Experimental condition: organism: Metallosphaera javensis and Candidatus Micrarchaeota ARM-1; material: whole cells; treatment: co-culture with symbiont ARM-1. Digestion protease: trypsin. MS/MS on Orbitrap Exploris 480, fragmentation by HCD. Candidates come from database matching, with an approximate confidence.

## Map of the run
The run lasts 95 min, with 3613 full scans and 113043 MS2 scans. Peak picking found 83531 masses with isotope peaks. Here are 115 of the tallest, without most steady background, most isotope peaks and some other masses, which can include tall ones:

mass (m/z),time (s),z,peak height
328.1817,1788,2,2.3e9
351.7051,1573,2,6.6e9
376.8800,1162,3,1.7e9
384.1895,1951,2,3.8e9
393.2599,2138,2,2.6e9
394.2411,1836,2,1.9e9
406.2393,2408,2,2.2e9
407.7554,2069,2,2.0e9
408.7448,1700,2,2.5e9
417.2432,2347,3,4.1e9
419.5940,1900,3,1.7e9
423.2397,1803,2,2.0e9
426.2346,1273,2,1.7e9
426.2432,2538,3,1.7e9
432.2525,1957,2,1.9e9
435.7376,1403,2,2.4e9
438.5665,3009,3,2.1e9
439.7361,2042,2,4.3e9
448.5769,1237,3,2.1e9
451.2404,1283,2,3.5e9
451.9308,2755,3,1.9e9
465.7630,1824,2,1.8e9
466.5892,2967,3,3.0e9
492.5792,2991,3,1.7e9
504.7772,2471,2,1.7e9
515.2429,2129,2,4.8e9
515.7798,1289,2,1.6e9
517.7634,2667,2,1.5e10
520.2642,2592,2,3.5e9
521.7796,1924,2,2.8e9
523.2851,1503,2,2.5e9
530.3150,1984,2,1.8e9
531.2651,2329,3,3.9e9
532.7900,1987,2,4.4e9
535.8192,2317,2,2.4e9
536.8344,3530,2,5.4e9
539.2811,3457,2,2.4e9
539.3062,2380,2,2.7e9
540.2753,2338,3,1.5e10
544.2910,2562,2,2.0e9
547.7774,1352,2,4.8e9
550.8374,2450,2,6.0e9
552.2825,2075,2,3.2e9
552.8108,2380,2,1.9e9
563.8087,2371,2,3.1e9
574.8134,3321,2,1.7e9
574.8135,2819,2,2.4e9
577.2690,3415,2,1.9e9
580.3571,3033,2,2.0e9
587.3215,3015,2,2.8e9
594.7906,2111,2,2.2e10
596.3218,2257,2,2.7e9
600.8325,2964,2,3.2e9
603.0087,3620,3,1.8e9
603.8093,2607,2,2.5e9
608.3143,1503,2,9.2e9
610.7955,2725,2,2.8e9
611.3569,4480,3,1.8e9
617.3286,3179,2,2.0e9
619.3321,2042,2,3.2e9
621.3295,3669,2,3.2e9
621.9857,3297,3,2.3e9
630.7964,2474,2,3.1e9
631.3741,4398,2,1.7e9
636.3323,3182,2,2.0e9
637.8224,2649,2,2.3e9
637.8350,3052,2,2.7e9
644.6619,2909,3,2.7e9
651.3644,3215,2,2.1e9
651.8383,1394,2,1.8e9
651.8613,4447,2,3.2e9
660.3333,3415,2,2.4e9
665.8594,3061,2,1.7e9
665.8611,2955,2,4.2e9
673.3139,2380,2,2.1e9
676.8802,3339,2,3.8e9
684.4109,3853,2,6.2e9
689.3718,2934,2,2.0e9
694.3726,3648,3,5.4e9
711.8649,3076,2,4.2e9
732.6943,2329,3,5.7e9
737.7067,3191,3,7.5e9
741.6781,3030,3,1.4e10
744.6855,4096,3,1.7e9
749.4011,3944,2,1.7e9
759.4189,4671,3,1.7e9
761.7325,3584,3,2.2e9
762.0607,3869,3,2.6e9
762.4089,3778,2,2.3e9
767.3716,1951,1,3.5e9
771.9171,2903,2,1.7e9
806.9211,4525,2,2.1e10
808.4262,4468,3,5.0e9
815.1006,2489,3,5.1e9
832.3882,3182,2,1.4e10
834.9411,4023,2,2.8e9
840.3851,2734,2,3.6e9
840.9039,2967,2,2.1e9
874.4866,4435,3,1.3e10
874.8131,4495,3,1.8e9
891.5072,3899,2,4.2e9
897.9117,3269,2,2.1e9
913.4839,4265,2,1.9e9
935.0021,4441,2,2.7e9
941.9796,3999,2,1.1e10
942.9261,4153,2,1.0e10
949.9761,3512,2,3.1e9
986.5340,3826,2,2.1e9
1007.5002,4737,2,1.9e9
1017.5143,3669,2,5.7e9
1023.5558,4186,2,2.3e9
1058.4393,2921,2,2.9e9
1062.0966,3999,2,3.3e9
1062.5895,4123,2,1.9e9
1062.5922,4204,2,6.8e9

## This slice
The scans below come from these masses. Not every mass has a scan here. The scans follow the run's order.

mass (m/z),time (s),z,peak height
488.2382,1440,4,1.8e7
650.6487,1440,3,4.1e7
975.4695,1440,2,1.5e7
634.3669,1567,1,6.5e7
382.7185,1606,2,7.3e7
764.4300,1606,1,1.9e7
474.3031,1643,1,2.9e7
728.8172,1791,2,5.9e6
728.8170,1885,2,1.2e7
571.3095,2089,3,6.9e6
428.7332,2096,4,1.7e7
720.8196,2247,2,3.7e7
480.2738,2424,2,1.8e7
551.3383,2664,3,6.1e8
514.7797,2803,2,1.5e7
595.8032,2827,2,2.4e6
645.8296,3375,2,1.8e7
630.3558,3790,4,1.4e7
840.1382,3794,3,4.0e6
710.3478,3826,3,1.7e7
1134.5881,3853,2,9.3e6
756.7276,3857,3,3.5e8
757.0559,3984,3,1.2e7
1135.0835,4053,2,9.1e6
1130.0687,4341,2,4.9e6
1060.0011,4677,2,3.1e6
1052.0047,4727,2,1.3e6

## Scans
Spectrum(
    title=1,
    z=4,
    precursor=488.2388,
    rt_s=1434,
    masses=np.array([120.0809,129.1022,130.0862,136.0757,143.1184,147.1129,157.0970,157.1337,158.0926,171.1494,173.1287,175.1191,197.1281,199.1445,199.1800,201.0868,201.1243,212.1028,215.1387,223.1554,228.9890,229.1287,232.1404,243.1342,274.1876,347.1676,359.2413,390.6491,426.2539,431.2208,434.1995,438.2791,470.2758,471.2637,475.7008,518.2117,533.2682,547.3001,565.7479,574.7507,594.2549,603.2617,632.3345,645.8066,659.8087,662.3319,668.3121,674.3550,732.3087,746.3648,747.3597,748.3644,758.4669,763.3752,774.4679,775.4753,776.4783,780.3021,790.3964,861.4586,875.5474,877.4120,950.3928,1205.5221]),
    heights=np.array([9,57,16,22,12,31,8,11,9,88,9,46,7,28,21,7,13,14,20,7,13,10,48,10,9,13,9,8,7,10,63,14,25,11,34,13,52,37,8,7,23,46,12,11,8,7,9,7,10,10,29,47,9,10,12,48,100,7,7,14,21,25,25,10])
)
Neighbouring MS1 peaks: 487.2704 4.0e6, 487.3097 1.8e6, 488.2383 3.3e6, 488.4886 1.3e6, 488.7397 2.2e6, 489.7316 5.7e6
Interpretation: AVHSSEHSDPTGIVVSDGR (prob. 0.99)
Peaks accounted for: y1 175.1191 | y2 232.1404 | y3 347.1676 | y4 434.1995 | y5 533.2682 | y6 632.3345 | b9 950.3928 | b9^2 475.7008 | b11^2 574.7507 | b12 1205.5221 | b12^2 603.2617 | b13^2 659.8087 | y1-NH3 158.0926 | b11-H2O^2 565.7479 | b12-H2O^2 594.2549 | a2 143.1184

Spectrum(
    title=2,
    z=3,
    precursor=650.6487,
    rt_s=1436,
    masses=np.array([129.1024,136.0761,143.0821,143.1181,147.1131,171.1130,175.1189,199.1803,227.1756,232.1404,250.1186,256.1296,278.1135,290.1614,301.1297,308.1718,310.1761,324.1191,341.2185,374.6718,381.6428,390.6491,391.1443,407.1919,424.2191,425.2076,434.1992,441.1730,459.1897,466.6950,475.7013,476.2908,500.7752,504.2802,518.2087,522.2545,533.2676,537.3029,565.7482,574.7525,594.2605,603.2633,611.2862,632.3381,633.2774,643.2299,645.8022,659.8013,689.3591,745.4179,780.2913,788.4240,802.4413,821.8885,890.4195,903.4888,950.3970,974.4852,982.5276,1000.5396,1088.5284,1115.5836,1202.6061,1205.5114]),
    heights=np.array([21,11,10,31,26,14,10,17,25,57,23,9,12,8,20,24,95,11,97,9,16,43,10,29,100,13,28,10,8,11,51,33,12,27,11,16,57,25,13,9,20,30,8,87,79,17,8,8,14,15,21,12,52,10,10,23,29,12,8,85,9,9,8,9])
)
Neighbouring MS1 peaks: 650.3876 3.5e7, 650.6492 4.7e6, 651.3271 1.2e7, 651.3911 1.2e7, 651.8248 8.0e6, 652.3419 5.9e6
The same neutral mass as scan 1, in a different charge state and at about the same time. Recurring here: that scan's b12, b12^2, b13^2, y1, y2, y4, y5 and y6.
Interpretation: AVHSSEHSDPTGIVVSDGR (prob. 0.99)
Peaks accounted for: y1 175.1189 | y2 232.1404 | y4 434.1992 | y5 533.2676 | y6 632.3381 | y7 745.4179 | y8 802.4413 | y9 903.4888 | y10 1000.5396 | y10^2 500.7752 | y12 1202.6061 | y16^2 821.8885 | y17^2 890.4195 | b2 171.1130 | b3 308.1718 | b7^2 374.6718 | b9 950.3970 | b9^2 475.7013 | b11^2 574.7525 | b12 1205.5114 | b12^2 603.2633 | b13^2 659.8013 | y10-H2O 982.5276 | b3-H2O 290.1614 | b9-H2O^2 466.6950 | b11-H2O^2 565.7482 | b12-H2O^2 594.2605 | a2 143.1181 | int. PTG 256.1296 | int. HSSE 441.1730

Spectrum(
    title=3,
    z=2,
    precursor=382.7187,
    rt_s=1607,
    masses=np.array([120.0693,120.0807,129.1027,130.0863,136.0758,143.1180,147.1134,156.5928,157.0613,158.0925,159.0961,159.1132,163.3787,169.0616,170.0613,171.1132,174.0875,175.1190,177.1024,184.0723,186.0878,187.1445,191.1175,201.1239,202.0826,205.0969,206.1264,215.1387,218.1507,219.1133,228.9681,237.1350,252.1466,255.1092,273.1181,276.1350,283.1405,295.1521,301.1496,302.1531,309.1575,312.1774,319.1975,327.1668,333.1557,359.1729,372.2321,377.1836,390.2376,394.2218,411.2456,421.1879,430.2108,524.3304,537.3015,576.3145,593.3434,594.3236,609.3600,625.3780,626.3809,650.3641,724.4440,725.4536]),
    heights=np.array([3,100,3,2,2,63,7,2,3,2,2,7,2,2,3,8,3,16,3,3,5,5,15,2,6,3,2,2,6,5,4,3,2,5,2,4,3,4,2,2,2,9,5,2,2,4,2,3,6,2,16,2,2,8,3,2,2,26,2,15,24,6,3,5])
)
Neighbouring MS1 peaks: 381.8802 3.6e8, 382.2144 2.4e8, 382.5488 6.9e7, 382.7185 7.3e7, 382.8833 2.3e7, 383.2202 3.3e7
Interpretation: GIGFATAK (prob. 0.99)
Peaks accounted for: y1 147.1134 | y2 218.1507 | y3 319.1975 | y4 390.2376 | y5 537.3015 | y6 594.3236 | b2 171.1132 | y1-H2O 129.1027 | y1-NH3 130.0863 | y2-NH3 201.1239 | y6-H2O 576.3145 | a2 143.1180 | int. GF-CO 177.1024 | int. FA-CO 191.1175 | int. GF 205.0969 | int. FA 219.1133 | int. GFA 276.1350 | int. GFAT 377.1836 | F immonium 120.0807

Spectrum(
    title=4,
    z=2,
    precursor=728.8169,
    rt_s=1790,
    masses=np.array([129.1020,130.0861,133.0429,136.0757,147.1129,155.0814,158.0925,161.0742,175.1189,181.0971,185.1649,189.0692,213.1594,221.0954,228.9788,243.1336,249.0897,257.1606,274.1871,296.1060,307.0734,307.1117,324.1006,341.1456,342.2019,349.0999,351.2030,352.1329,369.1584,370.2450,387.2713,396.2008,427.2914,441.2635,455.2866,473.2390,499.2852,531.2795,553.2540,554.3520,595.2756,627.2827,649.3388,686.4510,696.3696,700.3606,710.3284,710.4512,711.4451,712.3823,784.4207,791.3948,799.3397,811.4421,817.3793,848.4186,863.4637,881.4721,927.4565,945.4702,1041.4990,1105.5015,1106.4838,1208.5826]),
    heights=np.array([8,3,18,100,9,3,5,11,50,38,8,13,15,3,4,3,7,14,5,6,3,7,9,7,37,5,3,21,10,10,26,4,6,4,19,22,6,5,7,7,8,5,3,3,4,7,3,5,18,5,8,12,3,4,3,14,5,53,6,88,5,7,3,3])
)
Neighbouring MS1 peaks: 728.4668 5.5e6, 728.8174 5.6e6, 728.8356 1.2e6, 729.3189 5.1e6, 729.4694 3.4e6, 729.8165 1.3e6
Interpretation: GMYC(+57.02)PGPVM(+15.99)ETAK (prob. 0.99)
Peaks accounted for: y1 147.1129 | y5 595.2756 | y7 791.3948 | y7^2 396.2008 | y8 848.4186 | y9 945.4702 | y9^2 473.2390 | y10 1105.5015 | y10^2 553.2540 | b2 189.0692 | b3 352.1329 | y1-H2O 129.1020 | y1-NH3 130.0861 | y5-CH4SO 531.2795 | y8-CH4SO 784.4207 | y9-CH4SO 881.4721 | y9-H2O 927.4565 | y10-CH4SO 1041.4990 | a2 161.0742 | int. PGPV 351.2030 | int. PGPVM(+15.99)E 627.2827 | C(cam) immonium 133.0429 | Y immonium 136.0757

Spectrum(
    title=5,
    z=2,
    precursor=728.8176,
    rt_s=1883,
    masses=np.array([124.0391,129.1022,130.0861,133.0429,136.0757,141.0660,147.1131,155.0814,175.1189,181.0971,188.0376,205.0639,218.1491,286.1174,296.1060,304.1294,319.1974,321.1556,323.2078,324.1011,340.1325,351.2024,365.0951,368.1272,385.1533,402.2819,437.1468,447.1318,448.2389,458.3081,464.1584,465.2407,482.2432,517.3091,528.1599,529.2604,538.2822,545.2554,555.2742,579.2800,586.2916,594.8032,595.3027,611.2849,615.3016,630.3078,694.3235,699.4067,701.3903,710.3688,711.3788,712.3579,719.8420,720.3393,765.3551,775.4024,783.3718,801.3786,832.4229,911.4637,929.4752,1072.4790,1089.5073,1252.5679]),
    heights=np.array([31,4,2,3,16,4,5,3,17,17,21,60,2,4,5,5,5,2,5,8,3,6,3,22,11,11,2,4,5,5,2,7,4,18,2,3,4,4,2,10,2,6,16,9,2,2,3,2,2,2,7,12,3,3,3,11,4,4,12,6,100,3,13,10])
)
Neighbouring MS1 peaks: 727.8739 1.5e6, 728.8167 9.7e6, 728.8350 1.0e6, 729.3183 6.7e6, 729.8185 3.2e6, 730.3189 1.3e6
Interpretation: GM(+15.99)YC(+57.02)PGPVMETAK (prob. 0.99)
Peaks accounted for: y1 147.1131 | y2 218.1491 | y3 319.1974 | y4 448.2389 | y5 579.2800 | y7 775.4024 | y8 832.4229 | y9 929.4752 | y9^2 465.2407 | y10 1089.5073 | y10^2 545.2554 | y11 1252.5679 | b2 205.0639 | b3 368.1272 | b4 528.1599 | y1-H2O 129.1022 | y1-NH3 130.0861 | y9-H2O 911.4637 | y10-NH3 1072.4790 | b2-CH4SO 141.0660 | b3-CH4SO 304.1294 | b4-CH4SO 464.1584 | a3 340.1325 | int. PG 155.0814 | int. YC(+57.02)-CO 296.1060 | int. YC(+57.02) 324.1011 | int. PGPV 351.2024 | int. PGPVM 482.2432 | int. PGPVME 611.2849 | C(cam) immonium 133.0429 | Y immonium 136.0757

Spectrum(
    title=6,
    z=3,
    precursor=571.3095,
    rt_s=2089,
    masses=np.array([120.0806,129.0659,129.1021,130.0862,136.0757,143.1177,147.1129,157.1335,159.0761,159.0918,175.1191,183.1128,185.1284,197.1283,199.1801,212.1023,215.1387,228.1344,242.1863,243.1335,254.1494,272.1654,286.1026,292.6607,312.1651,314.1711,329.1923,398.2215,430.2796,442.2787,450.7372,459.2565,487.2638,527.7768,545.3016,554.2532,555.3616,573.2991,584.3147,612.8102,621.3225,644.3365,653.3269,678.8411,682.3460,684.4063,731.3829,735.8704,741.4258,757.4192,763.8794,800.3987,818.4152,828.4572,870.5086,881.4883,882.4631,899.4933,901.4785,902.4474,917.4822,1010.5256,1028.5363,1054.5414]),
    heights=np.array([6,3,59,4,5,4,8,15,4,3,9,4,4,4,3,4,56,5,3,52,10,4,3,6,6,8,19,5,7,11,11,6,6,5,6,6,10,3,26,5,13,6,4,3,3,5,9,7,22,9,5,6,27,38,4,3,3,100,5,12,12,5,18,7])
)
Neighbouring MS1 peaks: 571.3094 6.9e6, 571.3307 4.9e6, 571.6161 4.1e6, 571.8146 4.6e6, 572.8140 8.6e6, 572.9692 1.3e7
Interpretation: LKDSTIHVSFPSAPGR (prob. 0.99)
Peaks accounted for: y1 175.1191 | y3 329.1923 | y5 487.2638 | y6 584.3147 | y6^2 292.6607 | y7 731.3829 | y8 818.4152 | y9 917.4822 | y10 1054.5414 | y10^2 527.7768 | y14^2 735.8704 | b2 242.1863 | b7^2 398.2215 | y3-NH3 312.1651 | y8-H2O 800.3987 | y9-NH3^2 450.7372 | F immonium 120.0806

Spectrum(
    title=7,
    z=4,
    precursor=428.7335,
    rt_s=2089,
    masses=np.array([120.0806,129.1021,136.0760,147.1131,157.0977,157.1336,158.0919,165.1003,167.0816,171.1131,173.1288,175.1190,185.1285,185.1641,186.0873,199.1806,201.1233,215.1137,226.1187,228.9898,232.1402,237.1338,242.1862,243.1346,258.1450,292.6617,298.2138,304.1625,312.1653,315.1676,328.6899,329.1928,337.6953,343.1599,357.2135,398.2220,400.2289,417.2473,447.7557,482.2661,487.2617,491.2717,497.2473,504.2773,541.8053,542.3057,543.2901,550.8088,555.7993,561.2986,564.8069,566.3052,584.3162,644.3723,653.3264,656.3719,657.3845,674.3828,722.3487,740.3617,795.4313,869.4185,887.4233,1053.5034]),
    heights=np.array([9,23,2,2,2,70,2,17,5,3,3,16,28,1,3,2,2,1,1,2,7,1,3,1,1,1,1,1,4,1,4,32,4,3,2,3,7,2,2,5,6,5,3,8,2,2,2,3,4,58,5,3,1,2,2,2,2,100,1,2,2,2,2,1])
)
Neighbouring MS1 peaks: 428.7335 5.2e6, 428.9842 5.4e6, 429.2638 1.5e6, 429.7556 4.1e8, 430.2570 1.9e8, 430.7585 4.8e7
The same neutral mass as scan 6, at another charge and at about the same time. Shared peaks include scan 6's b2, b7^2, y1, y3, y5, y6 and y6^2.
Interpretation: LKDSTIHVSFPSAPGR (prob. 0.99)
Peaks accounted for: y1 175.1190 | y2 232.1402 | y3 329.1928 | y3^2 165.1003 | y4 400.2289 | y5 487.2617 | y6 584.3162 | y6^2 292.6617 | b2 242.1862 | b3 357.2135 | b7 795.4313 | b7^2 398.2220 | b8^2 447.7557 | b9^2 491.2717 | b10^2 564.8069 | y1-NH3 158.0919 | y2-NH3 215.1137 | y3-NH3 312.1653 | y6-H2O 566.3052 | b9-H2O^2 482.2661 | b10-H2O^2 555.7993 | int. APG 226.1187 | F immonium 120.0806

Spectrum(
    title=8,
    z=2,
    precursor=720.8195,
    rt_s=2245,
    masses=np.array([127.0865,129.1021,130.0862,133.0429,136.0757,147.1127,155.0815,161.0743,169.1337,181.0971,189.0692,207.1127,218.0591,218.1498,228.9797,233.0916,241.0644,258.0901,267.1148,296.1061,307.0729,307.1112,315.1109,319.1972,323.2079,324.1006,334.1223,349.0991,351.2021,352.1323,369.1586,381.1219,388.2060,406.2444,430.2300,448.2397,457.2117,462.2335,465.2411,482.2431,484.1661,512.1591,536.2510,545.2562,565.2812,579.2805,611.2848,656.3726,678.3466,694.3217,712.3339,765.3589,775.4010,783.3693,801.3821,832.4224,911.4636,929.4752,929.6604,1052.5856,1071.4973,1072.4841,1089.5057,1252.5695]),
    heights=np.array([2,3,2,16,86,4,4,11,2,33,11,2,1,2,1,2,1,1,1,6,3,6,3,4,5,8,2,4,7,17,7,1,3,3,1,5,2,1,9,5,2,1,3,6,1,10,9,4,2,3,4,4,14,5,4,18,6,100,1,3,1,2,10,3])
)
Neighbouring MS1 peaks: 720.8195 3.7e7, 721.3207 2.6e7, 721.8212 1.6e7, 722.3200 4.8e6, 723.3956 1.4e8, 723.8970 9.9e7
Compared with scan 4, the neutral mass is about 15.99 Da lighter. Recurring here: scan 4's b2, b3 and y1. Moved by the same mass, divided by the ion's charge: that scan's y5 to 579.2805, y7 to 775.4010, y7^2 to 388.2060, y8 to 832.4224, y9 to 929.4752.
Interpretation: GMYC(+57.02)PGPVMETAK (prob. 0.99)
Peaks accounted for: y1 147.1127 | y2 218.1498 | y3 319.1972 | y4 448.2397 | y5 579.2805 | y6 678.3466 | y7 775.4010 | y7^2 388.2060 | y8 832.4224 | y9 929.4752 | y9^2 465.2411 | y10 1089.5057 | y10^2 545.2562 | y11 1252.5695 | b2 189.0692 | b3 352.1323 | b4 512.1591 | y1-H2O 129.1021 | y1-NH3 130.0862 | y4-H2O 430.2300 | y9-H2O 911.4636 | y10-H2O 1071.4973 | y10-NH3 1072.4841 | y10-H2O^2 536.2510 | b3-H2O 334.1223 | a2 161.0743 | a4 484.1661 | int. PG-CO 127.0865 | int. PG 155.0815 | int. C(+57.02)P 258.0901 | int. YC(+57.02)-CO 296.1061 | int. C(+57.02)PG 315.1109 | int. YC(+57.02) 324.1006 | int. PGPV 351.2021 | int. PVME 457.2117 | int. PGPVM 482.2431 | int. PGPVME 611.2848 | C(cam) immonium 133.0429 | Y immonium 136.0757

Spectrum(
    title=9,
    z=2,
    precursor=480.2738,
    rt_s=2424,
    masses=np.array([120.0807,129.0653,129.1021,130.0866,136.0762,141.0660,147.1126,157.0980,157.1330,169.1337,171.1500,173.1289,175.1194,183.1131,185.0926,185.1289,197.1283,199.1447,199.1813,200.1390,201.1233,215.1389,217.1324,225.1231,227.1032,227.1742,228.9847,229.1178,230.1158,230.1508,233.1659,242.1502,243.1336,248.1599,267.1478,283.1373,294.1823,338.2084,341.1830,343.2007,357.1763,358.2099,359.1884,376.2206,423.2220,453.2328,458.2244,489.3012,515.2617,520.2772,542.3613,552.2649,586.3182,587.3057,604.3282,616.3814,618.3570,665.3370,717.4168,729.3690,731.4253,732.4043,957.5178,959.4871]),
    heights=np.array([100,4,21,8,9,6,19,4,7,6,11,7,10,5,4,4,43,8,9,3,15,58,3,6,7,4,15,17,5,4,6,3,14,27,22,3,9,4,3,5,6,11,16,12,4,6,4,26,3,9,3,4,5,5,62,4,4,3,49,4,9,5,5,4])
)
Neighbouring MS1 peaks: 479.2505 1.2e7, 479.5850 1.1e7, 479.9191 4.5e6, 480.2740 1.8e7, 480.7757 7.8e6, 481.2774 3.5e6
Interpretation: ELLDLQTK (prob. 0.98)
Peaks accounted for: y1 147.1126 | y2 248.1599 | y3 376.2206 | y4 489.3012 | y5 604.3282 | y6 717.4168 | b2 243.1336 | y1-H2O 129.1021 | y1-NH3 130.0866 | y2-H2O 230.1508 | y3-H2O 358.2099 | y3-NH3 359.1884 | y5-H2O 586.3182 | y5-NH3 587.3057 | b2-H2O 225.1231 | b3-H2O 338.2084 | b4-H2O 453.2328 | a2 215.1389 | int. LL-CO 199.1813 | int. LD-CO 201.1233 | int. LL 227.1742 | int. LD 229.1178 | int. LQ 242.1502 | int. DLQ 357.1763 | int. DLQT 458.2244

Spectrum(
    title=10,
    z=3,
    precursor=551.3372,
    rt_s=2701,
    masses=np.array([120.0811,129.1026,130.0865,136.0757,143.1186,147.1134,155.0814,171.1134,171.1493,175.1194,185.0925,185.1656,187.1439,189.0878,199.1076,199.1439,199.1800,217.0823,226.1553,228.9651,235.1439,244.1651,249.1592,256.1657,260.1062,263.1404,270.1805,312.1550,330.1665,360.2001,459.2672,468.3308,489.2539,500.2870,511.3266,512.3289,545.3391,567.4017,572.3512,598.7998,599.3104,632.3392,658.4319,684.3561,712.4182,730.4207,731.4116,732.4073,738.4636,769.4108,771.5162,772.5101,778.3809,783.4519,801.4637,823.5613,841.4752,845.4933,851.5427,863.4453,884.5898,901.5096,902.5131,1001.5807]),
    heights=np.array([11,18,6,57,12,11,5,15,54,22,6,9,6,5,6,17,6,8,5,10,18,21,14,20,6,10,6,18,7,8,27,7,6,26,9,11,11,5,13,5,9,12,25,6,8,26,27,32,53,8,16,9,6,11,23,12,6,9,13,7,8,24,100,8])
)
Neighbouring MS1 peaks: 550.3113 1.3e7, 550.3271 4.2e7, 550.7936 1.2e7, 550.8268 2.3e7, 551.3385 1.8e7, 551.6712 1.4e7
Interpretation: RVIVVGGGIAGTIVANR (prob. 0.99)
Peaks accounted for: y1 175.1194 | y3 360.2001 | y4 459.2672 | y5 572.3512 | y7 730.4207 | y8 801.4637 | b4 468.3308 | b5 567.4017 | b8 738.4636 | b9 851.5427 | y7-H2O 712.4182 | y8-H2O 783.4519 | b2-NH3^2 120.0811 | b4-NH3^2 226.1553 | prec-H2O^3 545.3391 | int. VVG 256.1657

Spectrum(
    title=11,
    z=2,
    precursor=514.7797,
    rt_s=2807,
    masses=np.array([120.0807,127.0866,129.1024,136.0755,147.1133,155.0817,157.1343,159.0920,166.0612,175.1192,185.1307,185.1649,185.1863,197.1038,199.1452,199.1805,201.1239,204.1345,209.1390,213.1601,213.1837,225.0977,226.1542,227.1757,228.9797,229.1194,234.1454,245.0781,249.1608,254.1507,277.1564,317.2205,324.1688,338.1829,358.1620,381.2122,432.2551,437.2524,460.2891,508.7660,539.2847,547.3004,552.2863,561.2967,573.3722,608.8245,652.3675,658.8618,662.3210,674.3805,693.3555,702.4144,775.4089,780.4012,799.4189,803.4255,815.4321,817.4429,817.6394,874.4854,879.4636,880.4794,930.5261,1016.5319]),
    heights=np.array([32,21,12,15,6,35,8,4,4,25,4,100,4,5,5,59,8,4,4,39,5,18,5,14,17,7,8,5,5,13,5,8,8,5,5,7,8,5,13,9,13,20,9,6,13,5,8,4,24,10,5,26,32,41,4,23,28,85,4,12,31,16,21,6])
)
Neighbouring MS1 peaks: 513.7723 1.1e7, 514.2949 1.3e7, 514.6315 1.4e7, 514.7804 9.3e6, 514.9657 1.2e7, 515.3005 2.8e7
Interpretation: GPVIDWVSR (prob. 0.98)
Peaks accounted for: y1 175.1192 | y4 547.3004 | y5 662.3210 | y6 775.4089 | y7 874.4854 | b2 155.0817 | b3 254.1507 | a2 127.0866 | a3 226.1542 | W immonium 159.0920
Likely co-fragmented peptide: LIVLSHVSFNTGVR, 3+, precursor 514.63. Ions: b2 227.1757 | y4 432.2551 | y7 780.4012 | y8 879.4636 | y9 1016.5319

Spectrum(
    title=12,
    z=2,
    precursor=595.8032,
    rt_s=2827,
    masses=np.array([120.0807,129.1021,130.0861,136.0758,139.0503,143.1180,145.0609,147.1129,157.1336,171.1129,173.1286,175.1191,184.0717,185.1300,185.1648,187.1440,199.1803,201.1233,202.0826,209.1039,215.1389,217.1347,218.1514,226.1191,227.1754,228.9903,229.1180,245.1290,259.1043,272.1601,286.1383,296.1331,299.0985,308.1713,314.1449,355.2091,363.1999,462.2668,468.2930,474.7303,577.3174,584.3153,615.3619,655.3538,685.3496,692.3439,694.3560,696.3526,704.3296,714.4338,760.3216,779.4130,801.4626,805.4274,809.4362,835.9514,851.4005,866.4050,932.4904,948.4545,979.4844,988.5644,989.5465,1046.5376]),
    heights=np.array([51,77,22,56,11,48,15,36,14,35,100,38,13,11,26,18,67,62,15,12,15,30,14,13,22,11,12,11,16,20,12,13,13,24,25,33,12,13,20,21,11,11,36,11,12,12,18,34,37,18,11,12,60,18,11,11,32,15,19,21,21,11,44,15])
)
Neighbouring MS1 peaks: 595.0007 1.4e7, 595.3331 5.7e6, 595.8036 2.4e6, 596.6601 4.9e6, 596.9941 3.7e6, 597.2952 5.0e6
Interpretation: GSGGMSVFLHAK (prob. 0.99)
Peaks accounted for: y1 147.1129 | y2 218.1514 | y3 355.2091 | y4 468.2930 | y5 615.3619 | y6 714.4338 | y7 801.4626 | y10 1046.5376 | b2 145.0609 | b3 202.0826 | b4 259.1043 | y1-H2O 129.1021 | y1-NH3 130.0861 | y2-NH3 201.1233 | b3-H2O 184.0717 | F immonium 120.0807

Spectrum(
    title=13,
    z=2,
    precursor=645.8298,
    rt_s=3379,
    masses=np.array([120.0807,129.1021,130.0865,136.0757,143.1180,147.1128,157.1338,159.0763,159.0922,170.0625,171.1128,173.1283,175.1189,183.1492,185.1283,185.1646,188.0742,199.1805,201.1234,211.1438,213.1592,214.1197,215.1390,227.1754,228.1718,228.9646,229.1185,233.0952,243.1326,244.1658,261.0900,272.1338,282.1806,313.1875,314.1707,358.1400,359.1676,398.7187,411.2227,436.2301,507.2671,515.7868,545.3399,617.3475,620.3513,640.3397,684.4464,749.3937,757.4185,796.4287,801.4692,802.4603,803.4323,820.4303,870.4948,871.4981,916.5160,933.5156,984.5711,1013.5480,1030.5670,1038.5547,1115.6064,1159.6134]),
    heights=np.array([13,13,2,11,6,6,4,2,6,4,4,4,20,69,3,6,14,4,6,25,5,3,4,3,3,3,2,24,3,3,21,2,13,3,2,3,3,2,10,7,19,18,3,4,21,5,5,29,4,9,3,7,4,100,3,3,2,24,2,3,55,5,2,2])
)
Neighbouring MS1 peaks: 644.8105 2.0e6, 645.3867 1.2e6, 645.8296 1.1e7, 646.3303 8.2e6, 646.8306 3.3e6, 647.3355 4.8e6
Interpretation: MEPIAEIAFNR (prob. 0.99)
Peaks accounted for: y1 175.1189 | y3 436.2301 | y4 507.2671 | y5 620.3513 | y6 749.3937 | y7 820.4303 | y8 933.5156 | y9 1030.5670 | y9^2 515.7868 | y10 1159.6134 | b2 261.0900 | b3 358.1400 | y2-NH3 272.1338 | y9-NH3 1013.5480 | a2 233.0952 | int. IA-CO 157.1338 | int. PI-CO 183.1492 | int. IA 185.1283 | int. PI 211.1438 | int. EI-CO 215.1390 | int. EI 243.1326 | int. PIA 282.1806 | int. IAE 314.1707 | int. EPIA 411.2227 | F immonium 120.0807

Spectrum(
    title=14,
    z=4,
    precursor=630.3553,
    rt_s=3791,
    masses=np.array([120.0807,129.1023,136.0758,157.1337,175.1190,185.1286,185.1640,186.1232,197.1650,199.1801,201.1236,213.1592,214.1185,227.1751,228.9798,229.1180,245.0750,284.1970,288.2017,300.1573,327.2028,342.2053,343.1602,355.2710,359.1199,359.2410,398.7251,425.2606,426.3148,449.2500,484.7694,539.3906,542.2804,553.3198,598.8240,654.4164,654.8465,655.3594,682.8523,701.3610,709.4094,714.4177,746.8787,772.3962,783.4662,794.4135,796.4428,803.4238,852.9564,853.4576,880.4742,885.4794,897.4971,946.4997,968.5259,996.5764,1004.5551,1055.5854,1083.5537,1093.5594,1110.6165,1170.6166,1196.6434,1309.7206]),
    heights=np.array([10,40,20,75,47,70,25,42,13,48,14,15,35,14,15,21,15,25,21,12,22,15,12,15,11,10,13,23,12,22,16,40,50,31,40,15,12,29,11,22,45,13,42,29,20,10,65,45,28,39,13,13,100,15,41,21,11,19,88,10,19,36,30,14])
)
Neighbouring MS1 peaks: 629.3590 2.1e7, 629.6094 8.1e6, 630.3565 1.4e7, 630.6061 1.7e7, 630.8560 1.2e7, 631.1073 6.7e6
Interpretation: KIIAIDENVNVLIDATSGVQHLR (prob. 0.99)
Peaks accounted for: y1 175.1190 | y2 288.2017 | y3 425.2606 | y4 553.3198 | y6 709.4094 | y7 796.4428 | y7^2 398.7251 | y9 968.5259 | y9^2 484.7694 | y10 1083.5537 | y10^2 542.2804 | y11 1196.6434 | y11^2 598.8240 | y12 1309.7206 | y12^2 655.3594 | b3 355.2710 | b4 426.3148 | b5 539.3906 | b6 654.4164 | b7 783.4662 | b8 897.4971 | b8^2 449.2500 | b9 996.5764 | b10 1110.6165 | b8-NH3 880.4742 | int. IA-CO 157.1337 | int. IA 185.1286 | int. VL-CO 185.1640 | int. NV-CO 186.1232 | int. II-CO 199.1801 | int. ID-CO 201.1236 | int. VL 213.1592 | int. NV 214.1185 | int. II 227.1751 | int. ID 229.1180 | int. DE 245.0750 | int. AID 300.1573 | int. NVL 327.2028 | int. ENV 343.1602 | int. DEN 359.1199

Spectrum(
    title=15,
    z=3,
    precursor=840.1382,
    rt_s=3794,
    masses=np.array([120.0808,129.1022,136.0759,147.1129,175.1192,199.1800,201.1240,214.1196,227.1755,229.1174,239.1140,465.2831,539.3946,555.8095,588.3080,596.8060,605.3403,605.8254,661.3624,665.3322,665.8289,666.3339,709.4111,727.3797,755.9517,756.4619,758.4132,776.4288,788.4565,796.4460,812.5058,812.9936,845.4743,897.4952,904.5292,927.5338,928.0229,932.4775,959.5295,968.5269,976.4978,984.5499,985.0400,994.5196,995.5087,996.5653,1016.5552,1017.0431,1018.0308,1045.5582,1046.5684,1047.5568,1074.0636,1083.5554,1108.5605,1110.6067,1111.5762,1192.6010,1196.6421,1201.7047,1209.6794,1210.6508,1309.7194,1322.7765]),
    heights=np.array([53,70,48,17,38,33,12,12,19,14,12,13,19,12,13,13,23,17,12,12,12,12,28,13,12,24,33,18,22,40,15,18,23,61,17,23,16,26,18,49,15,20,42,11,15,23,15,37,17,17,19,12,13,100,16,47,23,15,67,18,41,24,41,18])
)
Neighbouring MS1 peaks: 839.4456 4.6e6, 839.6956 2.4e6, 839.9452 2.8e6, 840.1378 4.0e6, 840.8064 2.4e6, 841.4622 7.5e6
The same neutral mass as scan 14, in a different charge state and at about the same time. Recurring here: scan 14's b10, y1, y6, y7, y9, y10, y11 and y12.
Interpretation: KIIAIDENVNVLIDATSGVQHLR (prob. 0.99)
Peaks accounted for: y1 175.1192 | y6 709.4111 | y7 796.4460 | y9 968.5269 | y10 1083.5554 | y11 1196.6421 | y12 1309.7194 | b5 539.3946 | b8 897.4952 | b9 996.5653 | b10 1110.6067 | b10^2 555.8095 | b11 1209.6794 | b11^2 605.3403 | b12 1322.7765 | b20^2 1047.5568 | y20-NH3^2 1074.0636

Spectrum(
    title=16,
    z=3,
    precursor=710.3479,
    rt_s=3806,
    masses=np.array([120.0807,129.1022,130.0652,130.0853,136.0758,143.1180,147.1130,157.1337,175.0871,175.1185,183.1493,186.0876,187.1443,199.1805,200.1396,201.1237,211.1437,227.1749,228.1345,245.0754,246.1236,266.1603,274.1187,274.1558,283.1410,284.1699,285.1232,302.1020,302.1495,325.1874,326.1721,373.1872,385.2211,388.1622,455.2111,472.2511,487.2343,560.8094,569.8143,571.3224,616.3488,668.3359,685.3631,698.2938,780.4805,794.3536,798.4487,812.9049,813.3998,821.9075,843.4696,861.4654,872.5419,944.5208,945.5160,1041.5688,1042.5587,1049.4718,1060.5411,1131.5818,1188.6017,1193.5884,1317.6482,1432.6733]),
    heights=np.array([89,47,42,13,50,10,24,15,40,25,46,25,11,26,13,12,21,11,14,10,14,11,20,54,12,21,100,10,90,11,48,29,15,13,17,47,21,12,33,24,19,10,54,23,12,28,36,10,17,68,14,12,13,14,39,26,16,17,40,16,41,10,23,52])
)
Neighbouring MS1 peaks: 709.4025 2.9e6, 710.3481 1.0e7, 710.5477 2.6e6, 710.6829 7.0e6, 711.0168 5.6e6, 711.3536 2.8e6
Interpretation: VWSNPLDEGADFLNVSTHK (prob. 0.99)
Peaks accounted for: y1 147.1130 | y2 284.1699 | y3 385.2211 | y4 472.2511 | y5 571.3224 | y6 685.3631 | y7 798.4487 | y8 945.5160 | y9 1060.5411 | y10 1131.5818 | y11 1188.6017 | y12 1317.6482 | y13 1432.6733 | y15^2 821.9075 | b3 373.1872 | b4 487.2343 | y1-H2O 129.1022 | y1-NH3 130.0853 | y2-H2O 266.1603 | y6-NH3 668.3359 | y15-H2O^2 812.9049 | y15-NH3^2 813.3998 | int. NPL 325.1874 | int. PLD 326.1721 | int. WSN 388.1622 | int. PLDE 455.2111 | F immonium 120.0807

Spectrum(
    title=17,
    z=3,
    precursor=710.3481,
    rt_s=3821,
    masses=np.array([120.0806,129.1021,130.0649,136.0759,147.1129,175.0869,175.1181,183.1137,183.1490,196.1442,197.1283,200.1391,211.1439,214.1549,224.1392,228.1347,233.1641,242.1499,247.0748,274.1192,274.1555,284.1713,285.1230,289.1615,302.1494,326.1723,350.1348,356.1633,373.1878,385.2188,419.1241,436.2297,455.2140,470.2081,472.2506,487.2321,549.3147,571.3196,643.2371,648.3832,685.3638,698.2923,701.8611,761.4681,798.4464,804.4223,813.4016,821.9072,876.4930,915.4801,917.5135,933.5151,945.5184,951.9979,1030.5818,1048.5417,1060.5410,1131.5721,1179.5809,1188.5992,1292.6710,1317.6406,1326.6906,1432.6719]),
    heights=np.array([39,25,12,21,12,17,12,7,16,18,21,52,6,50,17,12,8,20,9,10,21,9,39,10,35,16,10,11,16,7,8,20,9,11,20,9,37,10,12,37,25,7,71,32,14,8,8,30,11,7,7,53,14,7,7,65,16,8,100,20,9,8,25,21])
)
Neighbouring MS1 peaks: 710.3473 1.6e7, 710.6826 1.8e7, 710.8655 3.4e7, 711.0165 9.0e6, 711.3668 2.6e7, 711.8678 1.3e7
The same precursor as scan 16 and at about the same time. Recurring here: that scan's y7, y8, y9, y10, y11, y12, y13 and y15^2.
Interpretation: VWSNPLDEGADFLNVSTHK (prob. 0.99)
Peaks accounted for: y1 147.1129 | y2 284.1713 | y3 385.2188 | y4 472.2506 | y5 571.3196 | y6 685.3638 | y7 798.4464 | y8 945.5184 | y9 1060.5410 | y10 1131.5721 | y11 1188.5992 | y12 1317.6406 | y13 1432.6719 | y15^2 821.9072 | b3 373.1878 | b4 487.2321 | y1-H2O 129.1021 | b4-NH3 470.2081 | int. PLD 326.1723 | int. PLDE 455.2140 | F immonium 120.0806

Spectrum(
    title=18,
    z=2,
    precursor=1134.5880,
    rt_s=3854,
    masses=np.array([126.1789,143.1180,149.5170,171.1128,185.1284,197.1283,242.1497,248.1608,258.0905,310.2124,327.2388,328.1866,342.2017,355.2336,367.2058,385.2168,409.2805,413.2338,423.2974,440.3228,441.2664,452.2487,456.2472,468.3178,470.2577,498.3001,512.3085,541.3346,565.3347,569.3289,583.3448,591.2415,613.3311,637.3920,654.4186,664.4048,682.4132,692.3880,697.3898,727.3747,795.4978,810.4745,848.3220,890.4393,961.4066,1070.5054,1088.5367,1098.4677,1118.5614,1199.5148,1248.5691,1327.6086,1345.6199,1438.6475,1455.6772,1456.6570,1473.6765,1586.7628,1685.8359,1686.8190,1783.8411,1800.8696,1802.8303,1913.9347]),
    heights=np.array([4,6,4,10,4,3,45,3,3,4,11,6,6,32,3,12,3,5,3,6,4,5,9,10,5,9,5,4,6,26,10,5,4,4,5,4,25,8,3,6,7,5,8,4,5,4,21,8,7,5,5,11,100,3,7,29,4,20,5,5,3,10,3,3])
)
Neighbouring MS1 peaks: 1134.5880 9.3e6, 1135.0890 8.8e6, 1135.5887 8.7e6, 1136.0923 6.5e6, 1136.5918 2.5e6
Interpretation: GLALIDVLQPC(+57.02)PTYNDIHTK (prob. 0.99)
Peaks accounted for: y2 248.1608 | y3 385.2168 | y4 498.3001 | y5 613.3311 | y6 727.3747 | y7 890.4393 | y9 1088.5367 | y10 1248.5691 | y11 1345.6199 | y12 1473.6765 | y13 1586.7628 | y14 1685.8359 | y15 1800.8696 | y16 1913.9347 | b2 171.1128 | b3 242.1497 | b4 355.2336 | b5 468.3178 | b6 583.3448 | b7 682.4132 | b8 795.4978 | y3-H2O 367.2058 | y11-H2O 1327.6086 | y12-H2O 1455.6772 | y12-NH3 1456.6570 | y15-NH3 1783.8411 | b6-H2O 565.3347 | b7-H2O 664.4048 | a2 143.1180 | a4 327.2388 | a5 440.3228 | a7 654.4186 | int. LA 185.1284 | int. PC(+57.02) 258.0905 | int. IDV 328.1866 | int. LID 342.2017 | int. DVLQ 456.2472 | int. PTYND 591.2415

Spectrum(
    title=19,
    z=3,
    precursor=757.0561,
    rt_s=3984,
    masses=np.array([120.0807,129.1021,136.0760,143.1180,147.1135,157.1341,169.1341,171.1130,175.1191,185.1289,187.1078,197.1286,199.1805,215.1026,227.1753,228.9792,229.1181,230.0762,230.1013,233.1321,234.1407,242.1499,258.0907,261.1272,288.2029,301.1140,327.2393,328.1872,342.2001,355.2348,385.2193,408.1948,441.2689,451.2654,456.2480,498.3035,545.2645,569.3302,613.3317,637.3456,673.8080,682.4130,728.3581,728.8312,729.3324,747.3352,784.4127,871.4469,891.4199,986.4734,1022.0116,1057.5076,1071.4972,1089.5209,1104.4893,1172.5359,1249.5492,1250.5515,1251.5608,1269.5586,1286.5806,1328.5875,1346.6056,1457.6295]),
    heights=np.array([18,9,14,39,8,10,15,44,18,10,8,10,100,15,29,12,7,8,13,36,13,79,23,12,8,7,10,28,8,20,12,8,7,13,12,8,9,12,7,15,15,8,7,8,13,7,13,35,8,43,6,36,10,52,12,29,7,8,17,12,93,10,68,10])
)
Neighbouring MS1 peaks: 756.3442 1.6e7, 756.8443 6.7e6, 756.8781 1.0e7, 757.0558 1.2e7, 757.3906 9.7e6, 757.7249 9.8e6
Against scan 18, the neutral mass is about 0.99 Da heavier. The peaks in common include scan 18's b2, b3, b4, b7, y3, y4 and y5. Moved by the same mass: scan 18's y6 to 728.3581, y7 to 891.4199, y9 to 1089.5209, y10 to 1249.5492, y11 to 1346.6056.
Interpretation: GLALIDVLQPC(+57.02)PTYN(+0.98)DIHTK (prob. 0.99)
Peaks accounted for: y1 147.1135 | y3 385.2193 | y4 498.3035 | y5 613.3317 | y6 728.3581 | y7 891.4199 | y9 1089.5209 | y9^2 545.2645 | y10 1249.5492 | y11 1346.6056 | y11^2 673.8080 | b2 171.1130 | b3 242.1499 | b4 355.2348 | b7 682.4130 | y1-H2O 129.1021 | y11-H2O 1328.5875 | y12-NH3 1457.6295 | y12-H2O^2 728.8312 | a2 143.1180 | a4 327.2393 | int. IDV 328.1872 | int. LID 342.2001 | int. LIDV 441.2689 | int. DVLQ 456.2480 | Y immonium 136.0760 | y12-H2O^2 iso1 729.3324 | y10 iso1 1250.5515

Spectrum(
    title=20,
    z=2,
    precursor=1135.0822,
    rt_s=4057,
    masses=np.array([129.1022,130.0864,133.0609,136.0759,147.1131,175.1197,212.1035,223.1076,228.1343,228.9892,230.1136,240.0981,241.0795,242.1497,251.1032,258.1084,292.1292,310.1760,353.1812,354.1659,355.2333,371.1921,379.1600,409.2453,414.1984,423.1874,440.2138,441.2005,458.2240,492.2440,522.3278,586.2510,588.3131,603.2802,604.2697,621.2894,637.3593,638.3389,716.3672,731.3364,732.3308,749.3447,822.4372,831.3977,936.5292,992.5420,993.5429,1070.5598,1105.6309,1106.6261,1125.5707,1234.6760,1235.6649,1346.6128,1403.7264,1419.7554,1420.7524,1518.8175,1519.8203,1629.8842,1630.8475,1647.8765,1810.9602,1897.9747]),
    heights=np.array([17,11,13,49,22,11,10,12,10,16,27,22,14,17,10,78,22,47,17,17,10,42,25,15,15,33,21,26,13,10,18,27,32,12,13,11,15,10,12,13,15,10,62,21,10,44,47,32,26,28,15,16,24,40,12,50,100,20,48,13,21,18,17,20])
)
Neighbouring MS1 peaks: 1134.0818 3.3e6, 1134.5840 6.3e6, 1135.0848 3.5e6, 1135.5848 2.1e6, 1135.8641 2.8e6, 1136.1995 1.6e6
Interpretation: no peptide assigned

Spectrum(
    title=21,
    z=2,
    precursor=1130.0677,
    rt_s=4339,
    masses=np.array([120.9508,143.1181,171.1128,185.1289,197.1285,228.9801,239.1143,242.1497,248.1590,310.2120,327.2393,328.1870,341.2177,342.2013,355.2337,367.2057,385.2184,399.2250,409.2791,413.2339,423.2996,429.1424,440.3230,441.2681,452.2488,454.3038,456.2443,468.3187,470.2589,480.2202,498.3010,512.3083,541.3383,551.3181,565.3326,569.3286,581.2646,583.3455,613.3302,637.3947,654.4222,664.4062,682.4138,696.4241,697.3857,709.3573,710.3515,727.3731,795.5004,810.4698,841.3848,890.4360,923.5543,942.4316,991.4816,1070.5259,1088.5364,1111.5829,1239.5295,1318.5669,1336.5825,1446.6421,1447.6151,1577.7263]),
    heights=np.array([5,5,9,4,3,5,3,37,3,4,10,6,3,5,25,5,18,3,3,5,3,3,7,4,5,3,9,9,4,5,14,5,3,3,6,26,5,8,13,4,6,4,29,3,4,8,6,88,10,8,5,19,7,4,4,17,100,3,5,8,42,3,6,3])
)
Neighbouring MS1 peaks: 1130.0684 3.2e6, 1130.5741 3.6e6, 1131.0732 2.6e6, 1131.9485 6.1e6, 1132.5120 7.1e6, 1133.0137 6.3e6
Compared with scan 18, this peptide measures about 9.04 Da lighter. Recurring here: that scan's b8, y2, y3, y4, y5, y6, y7 and y9. Moved by the same mass: scan 18's y10 to 1239.5295, y11 to 1336.5825, y13 to 1577.7263.
Interpretation: GLALIDVLQPC(+47.98)PTYNDIHTK (prob. 0.90)
Peaks accounted for: y2 248.1590 | y3 385.2184 | y4 498.3010 | y5 613.3302 | y6 727.3731 | y7 890.4360 | y8 991.4816 | y9 1088.5364 | y10 1239.5295 | y11 1336.5825 | y13 1577.7263 | b2 171.1128 | b3 242.1497 | b4 355.2337 | b5 468.3187 | b6 583.3455 | b7 682.4138 | b8 795.5004 | b9 923.5543 | y3-H2O 367.2057 | y6-H2O 709.3573 | y6-NH3 710.3515 | y9-H2O 1070.5259 | y11-H2O 1318.5669 | y12-H2O 1446.6421 | y12-NH3 1447.6151 | b6-H2O 565.3326 | b7-H2O 664.4062 | a2 143.1181 | a4 327.2393 | a5 440.3230 | a7 654.4222 | int. LA 185.1289 | int. HT 239.1143 | int. IDV 328.1870 | int. VLQ 341.2177 | int. LID 342.2013 | int. LIDV 441.2681 | int. DVLQ 456.2443 | int. NDIH 480.2202

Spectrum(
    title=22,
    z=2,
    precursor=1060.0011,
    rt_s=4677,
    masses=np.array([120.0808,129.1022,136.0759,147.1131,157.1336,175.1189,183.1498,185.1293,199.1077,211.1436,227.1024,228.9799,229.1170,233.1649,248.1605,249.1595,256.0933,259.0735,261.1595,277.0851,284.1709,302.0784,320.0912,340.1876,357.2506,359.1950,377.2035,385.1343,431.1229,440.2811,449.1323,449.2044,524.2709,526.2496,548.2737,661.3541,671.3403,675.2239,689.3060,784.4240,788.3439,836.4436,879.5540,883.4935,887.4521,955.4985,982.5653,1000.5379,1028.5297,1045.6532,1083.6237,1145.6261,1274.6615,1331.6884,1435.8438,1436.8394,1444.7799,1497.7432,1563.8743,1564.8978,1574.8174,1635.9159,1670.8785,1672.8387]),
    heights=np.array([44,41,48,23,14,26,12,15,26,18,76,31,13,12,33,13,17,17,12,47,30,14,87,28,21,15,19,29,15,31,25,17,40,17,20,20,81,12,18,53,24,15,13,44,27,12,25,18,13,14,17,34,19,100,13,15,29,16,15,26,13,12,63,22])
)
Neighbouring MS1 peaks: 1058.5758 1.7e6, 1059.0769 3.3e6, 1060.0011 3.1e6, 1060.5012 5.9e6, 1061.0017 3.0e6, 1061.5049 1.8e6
Interpretation: GDM(+15.99)EPEIGEYVVIFFE(+14.02)SK (prob. 0.40) or GDM(+15.99)EPEIGEYVVIFFESK(+14.02) (prob. 0.10)
Peaks accounted for (top candidate): y1 147.1131 | y3 377.2035 | y4 524.2709 | y5 671.3403 | y6 784.4240 | y7 883.4935 | y8 982.5653 | y9 1145.6261 | y10 1274.6615 | y11 1331.6884 | y12 1444.7799 | y14 1670.8785 | b3 320.0912 | b4 449.1323 | b6 675.2239 | y1-H2O 129.1022 | y3-H2O 359.1950 | b3-CH4SO 256.0933 | b3-H2O 302.0784 | b4-CH4SO 385.1343 | b4-H2O 431.1229 | int. EP-CO 199.1077 | int. EP 227.1024 | int. IF-CO 233.1649 | int. M(+15.99)E-H2O 259.0735 | int. IF 261.1595 | int. M(+15.99)E 277.0851 | int. PEI 340.1876 | int. GEYV 449.2044 | int. PEIGE 526.2496 | F immonium 120.0808 | Y immonium 136.0759

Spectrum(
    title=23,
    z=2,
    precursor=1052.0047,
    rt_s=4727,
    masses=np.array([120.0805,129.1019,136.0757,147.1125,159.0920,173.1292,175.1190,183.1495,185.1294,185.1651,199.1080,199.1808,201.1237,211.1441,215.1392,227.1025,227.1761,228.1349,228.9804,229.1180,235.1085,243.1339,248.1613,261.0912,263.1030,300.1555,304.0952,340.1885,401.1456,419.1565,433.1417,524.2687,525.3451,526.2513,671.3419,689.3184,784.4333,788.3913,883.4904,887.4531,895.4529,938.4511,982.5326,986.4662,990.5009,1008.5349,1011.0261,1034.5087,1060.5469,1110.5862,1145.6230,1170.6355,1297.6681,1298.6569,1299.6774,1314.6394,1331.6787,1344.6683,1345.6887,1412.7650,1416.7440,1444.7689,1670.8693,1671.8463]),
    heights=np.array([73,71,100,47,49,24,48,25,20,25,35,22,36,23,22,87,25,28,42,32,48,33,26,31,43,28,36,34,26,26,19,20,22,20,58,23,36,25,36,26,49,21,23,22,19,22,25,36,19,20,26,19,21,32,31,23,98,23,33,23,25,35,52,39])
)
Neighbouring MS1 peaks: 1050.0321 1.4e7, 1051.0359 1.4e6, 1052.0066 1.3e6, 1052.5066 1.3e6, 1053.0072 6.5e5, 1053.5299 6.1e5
Interpretation: GDMEPEIGEYVVIFFE(+14.02)SK (prob. 0.45) or GDMEPEIGEYVVIFFESK(+14.02) (prob. 0.20)
Peaks accounted for (top candidate): y1 147.1125 | y4 524.2687 | y5 671.3419 | y6 784.4333 | y7 883.4904 | y9 1145.6230 | y11 1331.6787 | y12 1444.7689 | y14 1670.8693 | b3 304.0952 | b4 433.1417 | y1-H2O 129.1019 | y11-NH3 1314.6394 | int. EIG 300.1555 | int. PEI 340.1885 | int. PEIGE 526.2513 | F immonium 120.0805 | Y immonium 136.0757

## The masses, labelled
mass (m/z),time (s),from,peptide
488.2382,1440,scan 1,AVHSSEHSDPTGIVVSDGR
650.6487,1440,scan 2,AVHSSEHSDPTGIVVSDGR
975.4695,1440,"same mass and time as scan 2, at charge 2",AVHSSEHSDPTGIVVSDGR
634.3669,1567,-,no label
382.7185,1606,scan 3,GIGFATAK
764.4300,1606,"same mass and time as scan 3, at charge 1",GIGFATAK
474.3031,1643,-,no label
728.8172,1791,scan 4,GMYC(+57.02)PGPVM(+15.99)ETAK
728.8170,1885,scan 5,GM(+15.99)YC(+57.02)PGPVMETAK
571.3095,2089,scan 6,LKDSTIHVSFPSAPGR
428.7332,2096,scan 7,LKDSTIHVSFPSAPGR
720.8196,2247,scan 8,GMYC(+57.02)PGPVMETAK
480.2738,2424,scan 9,ELLDLQTK
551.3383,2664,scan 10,RVIVVGGGIAGTIVANR
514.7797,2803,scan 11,GPVIDWVSR
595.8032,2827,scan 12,GSGGMSVFLHAK
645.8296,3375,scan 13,MEPIAEIAFNR
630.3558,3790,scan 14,KIIAIDENVNVLIDATSGVQHLR
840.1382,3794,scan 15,KIIAIDENVNVLIDATSGVQHLR
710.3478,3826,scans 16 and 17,VWSNPLDEGADFLNVSTHK
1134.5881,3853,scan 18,GLALIDVLQPC(+57.02)PTYNDIHTK
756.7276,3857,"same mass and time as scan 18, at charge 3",GLALIDVLQPC(+57.02)PTYNDIHTK
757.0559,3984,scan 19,GLALIDVLQPC(+57.02)PTYN(+0.98)DIHTK
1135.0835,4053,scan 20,no label
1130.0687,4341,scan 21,GLALIDVLQPC(+47.98)PTYNDIHTK
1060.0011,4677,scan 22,GDM(+15.99)EPEIGEYVVIFFE(+14.02)SK (only a guess)
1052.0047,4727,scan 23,GDMEPEIGEYVVIFFE(+14.02)SK (only a guess)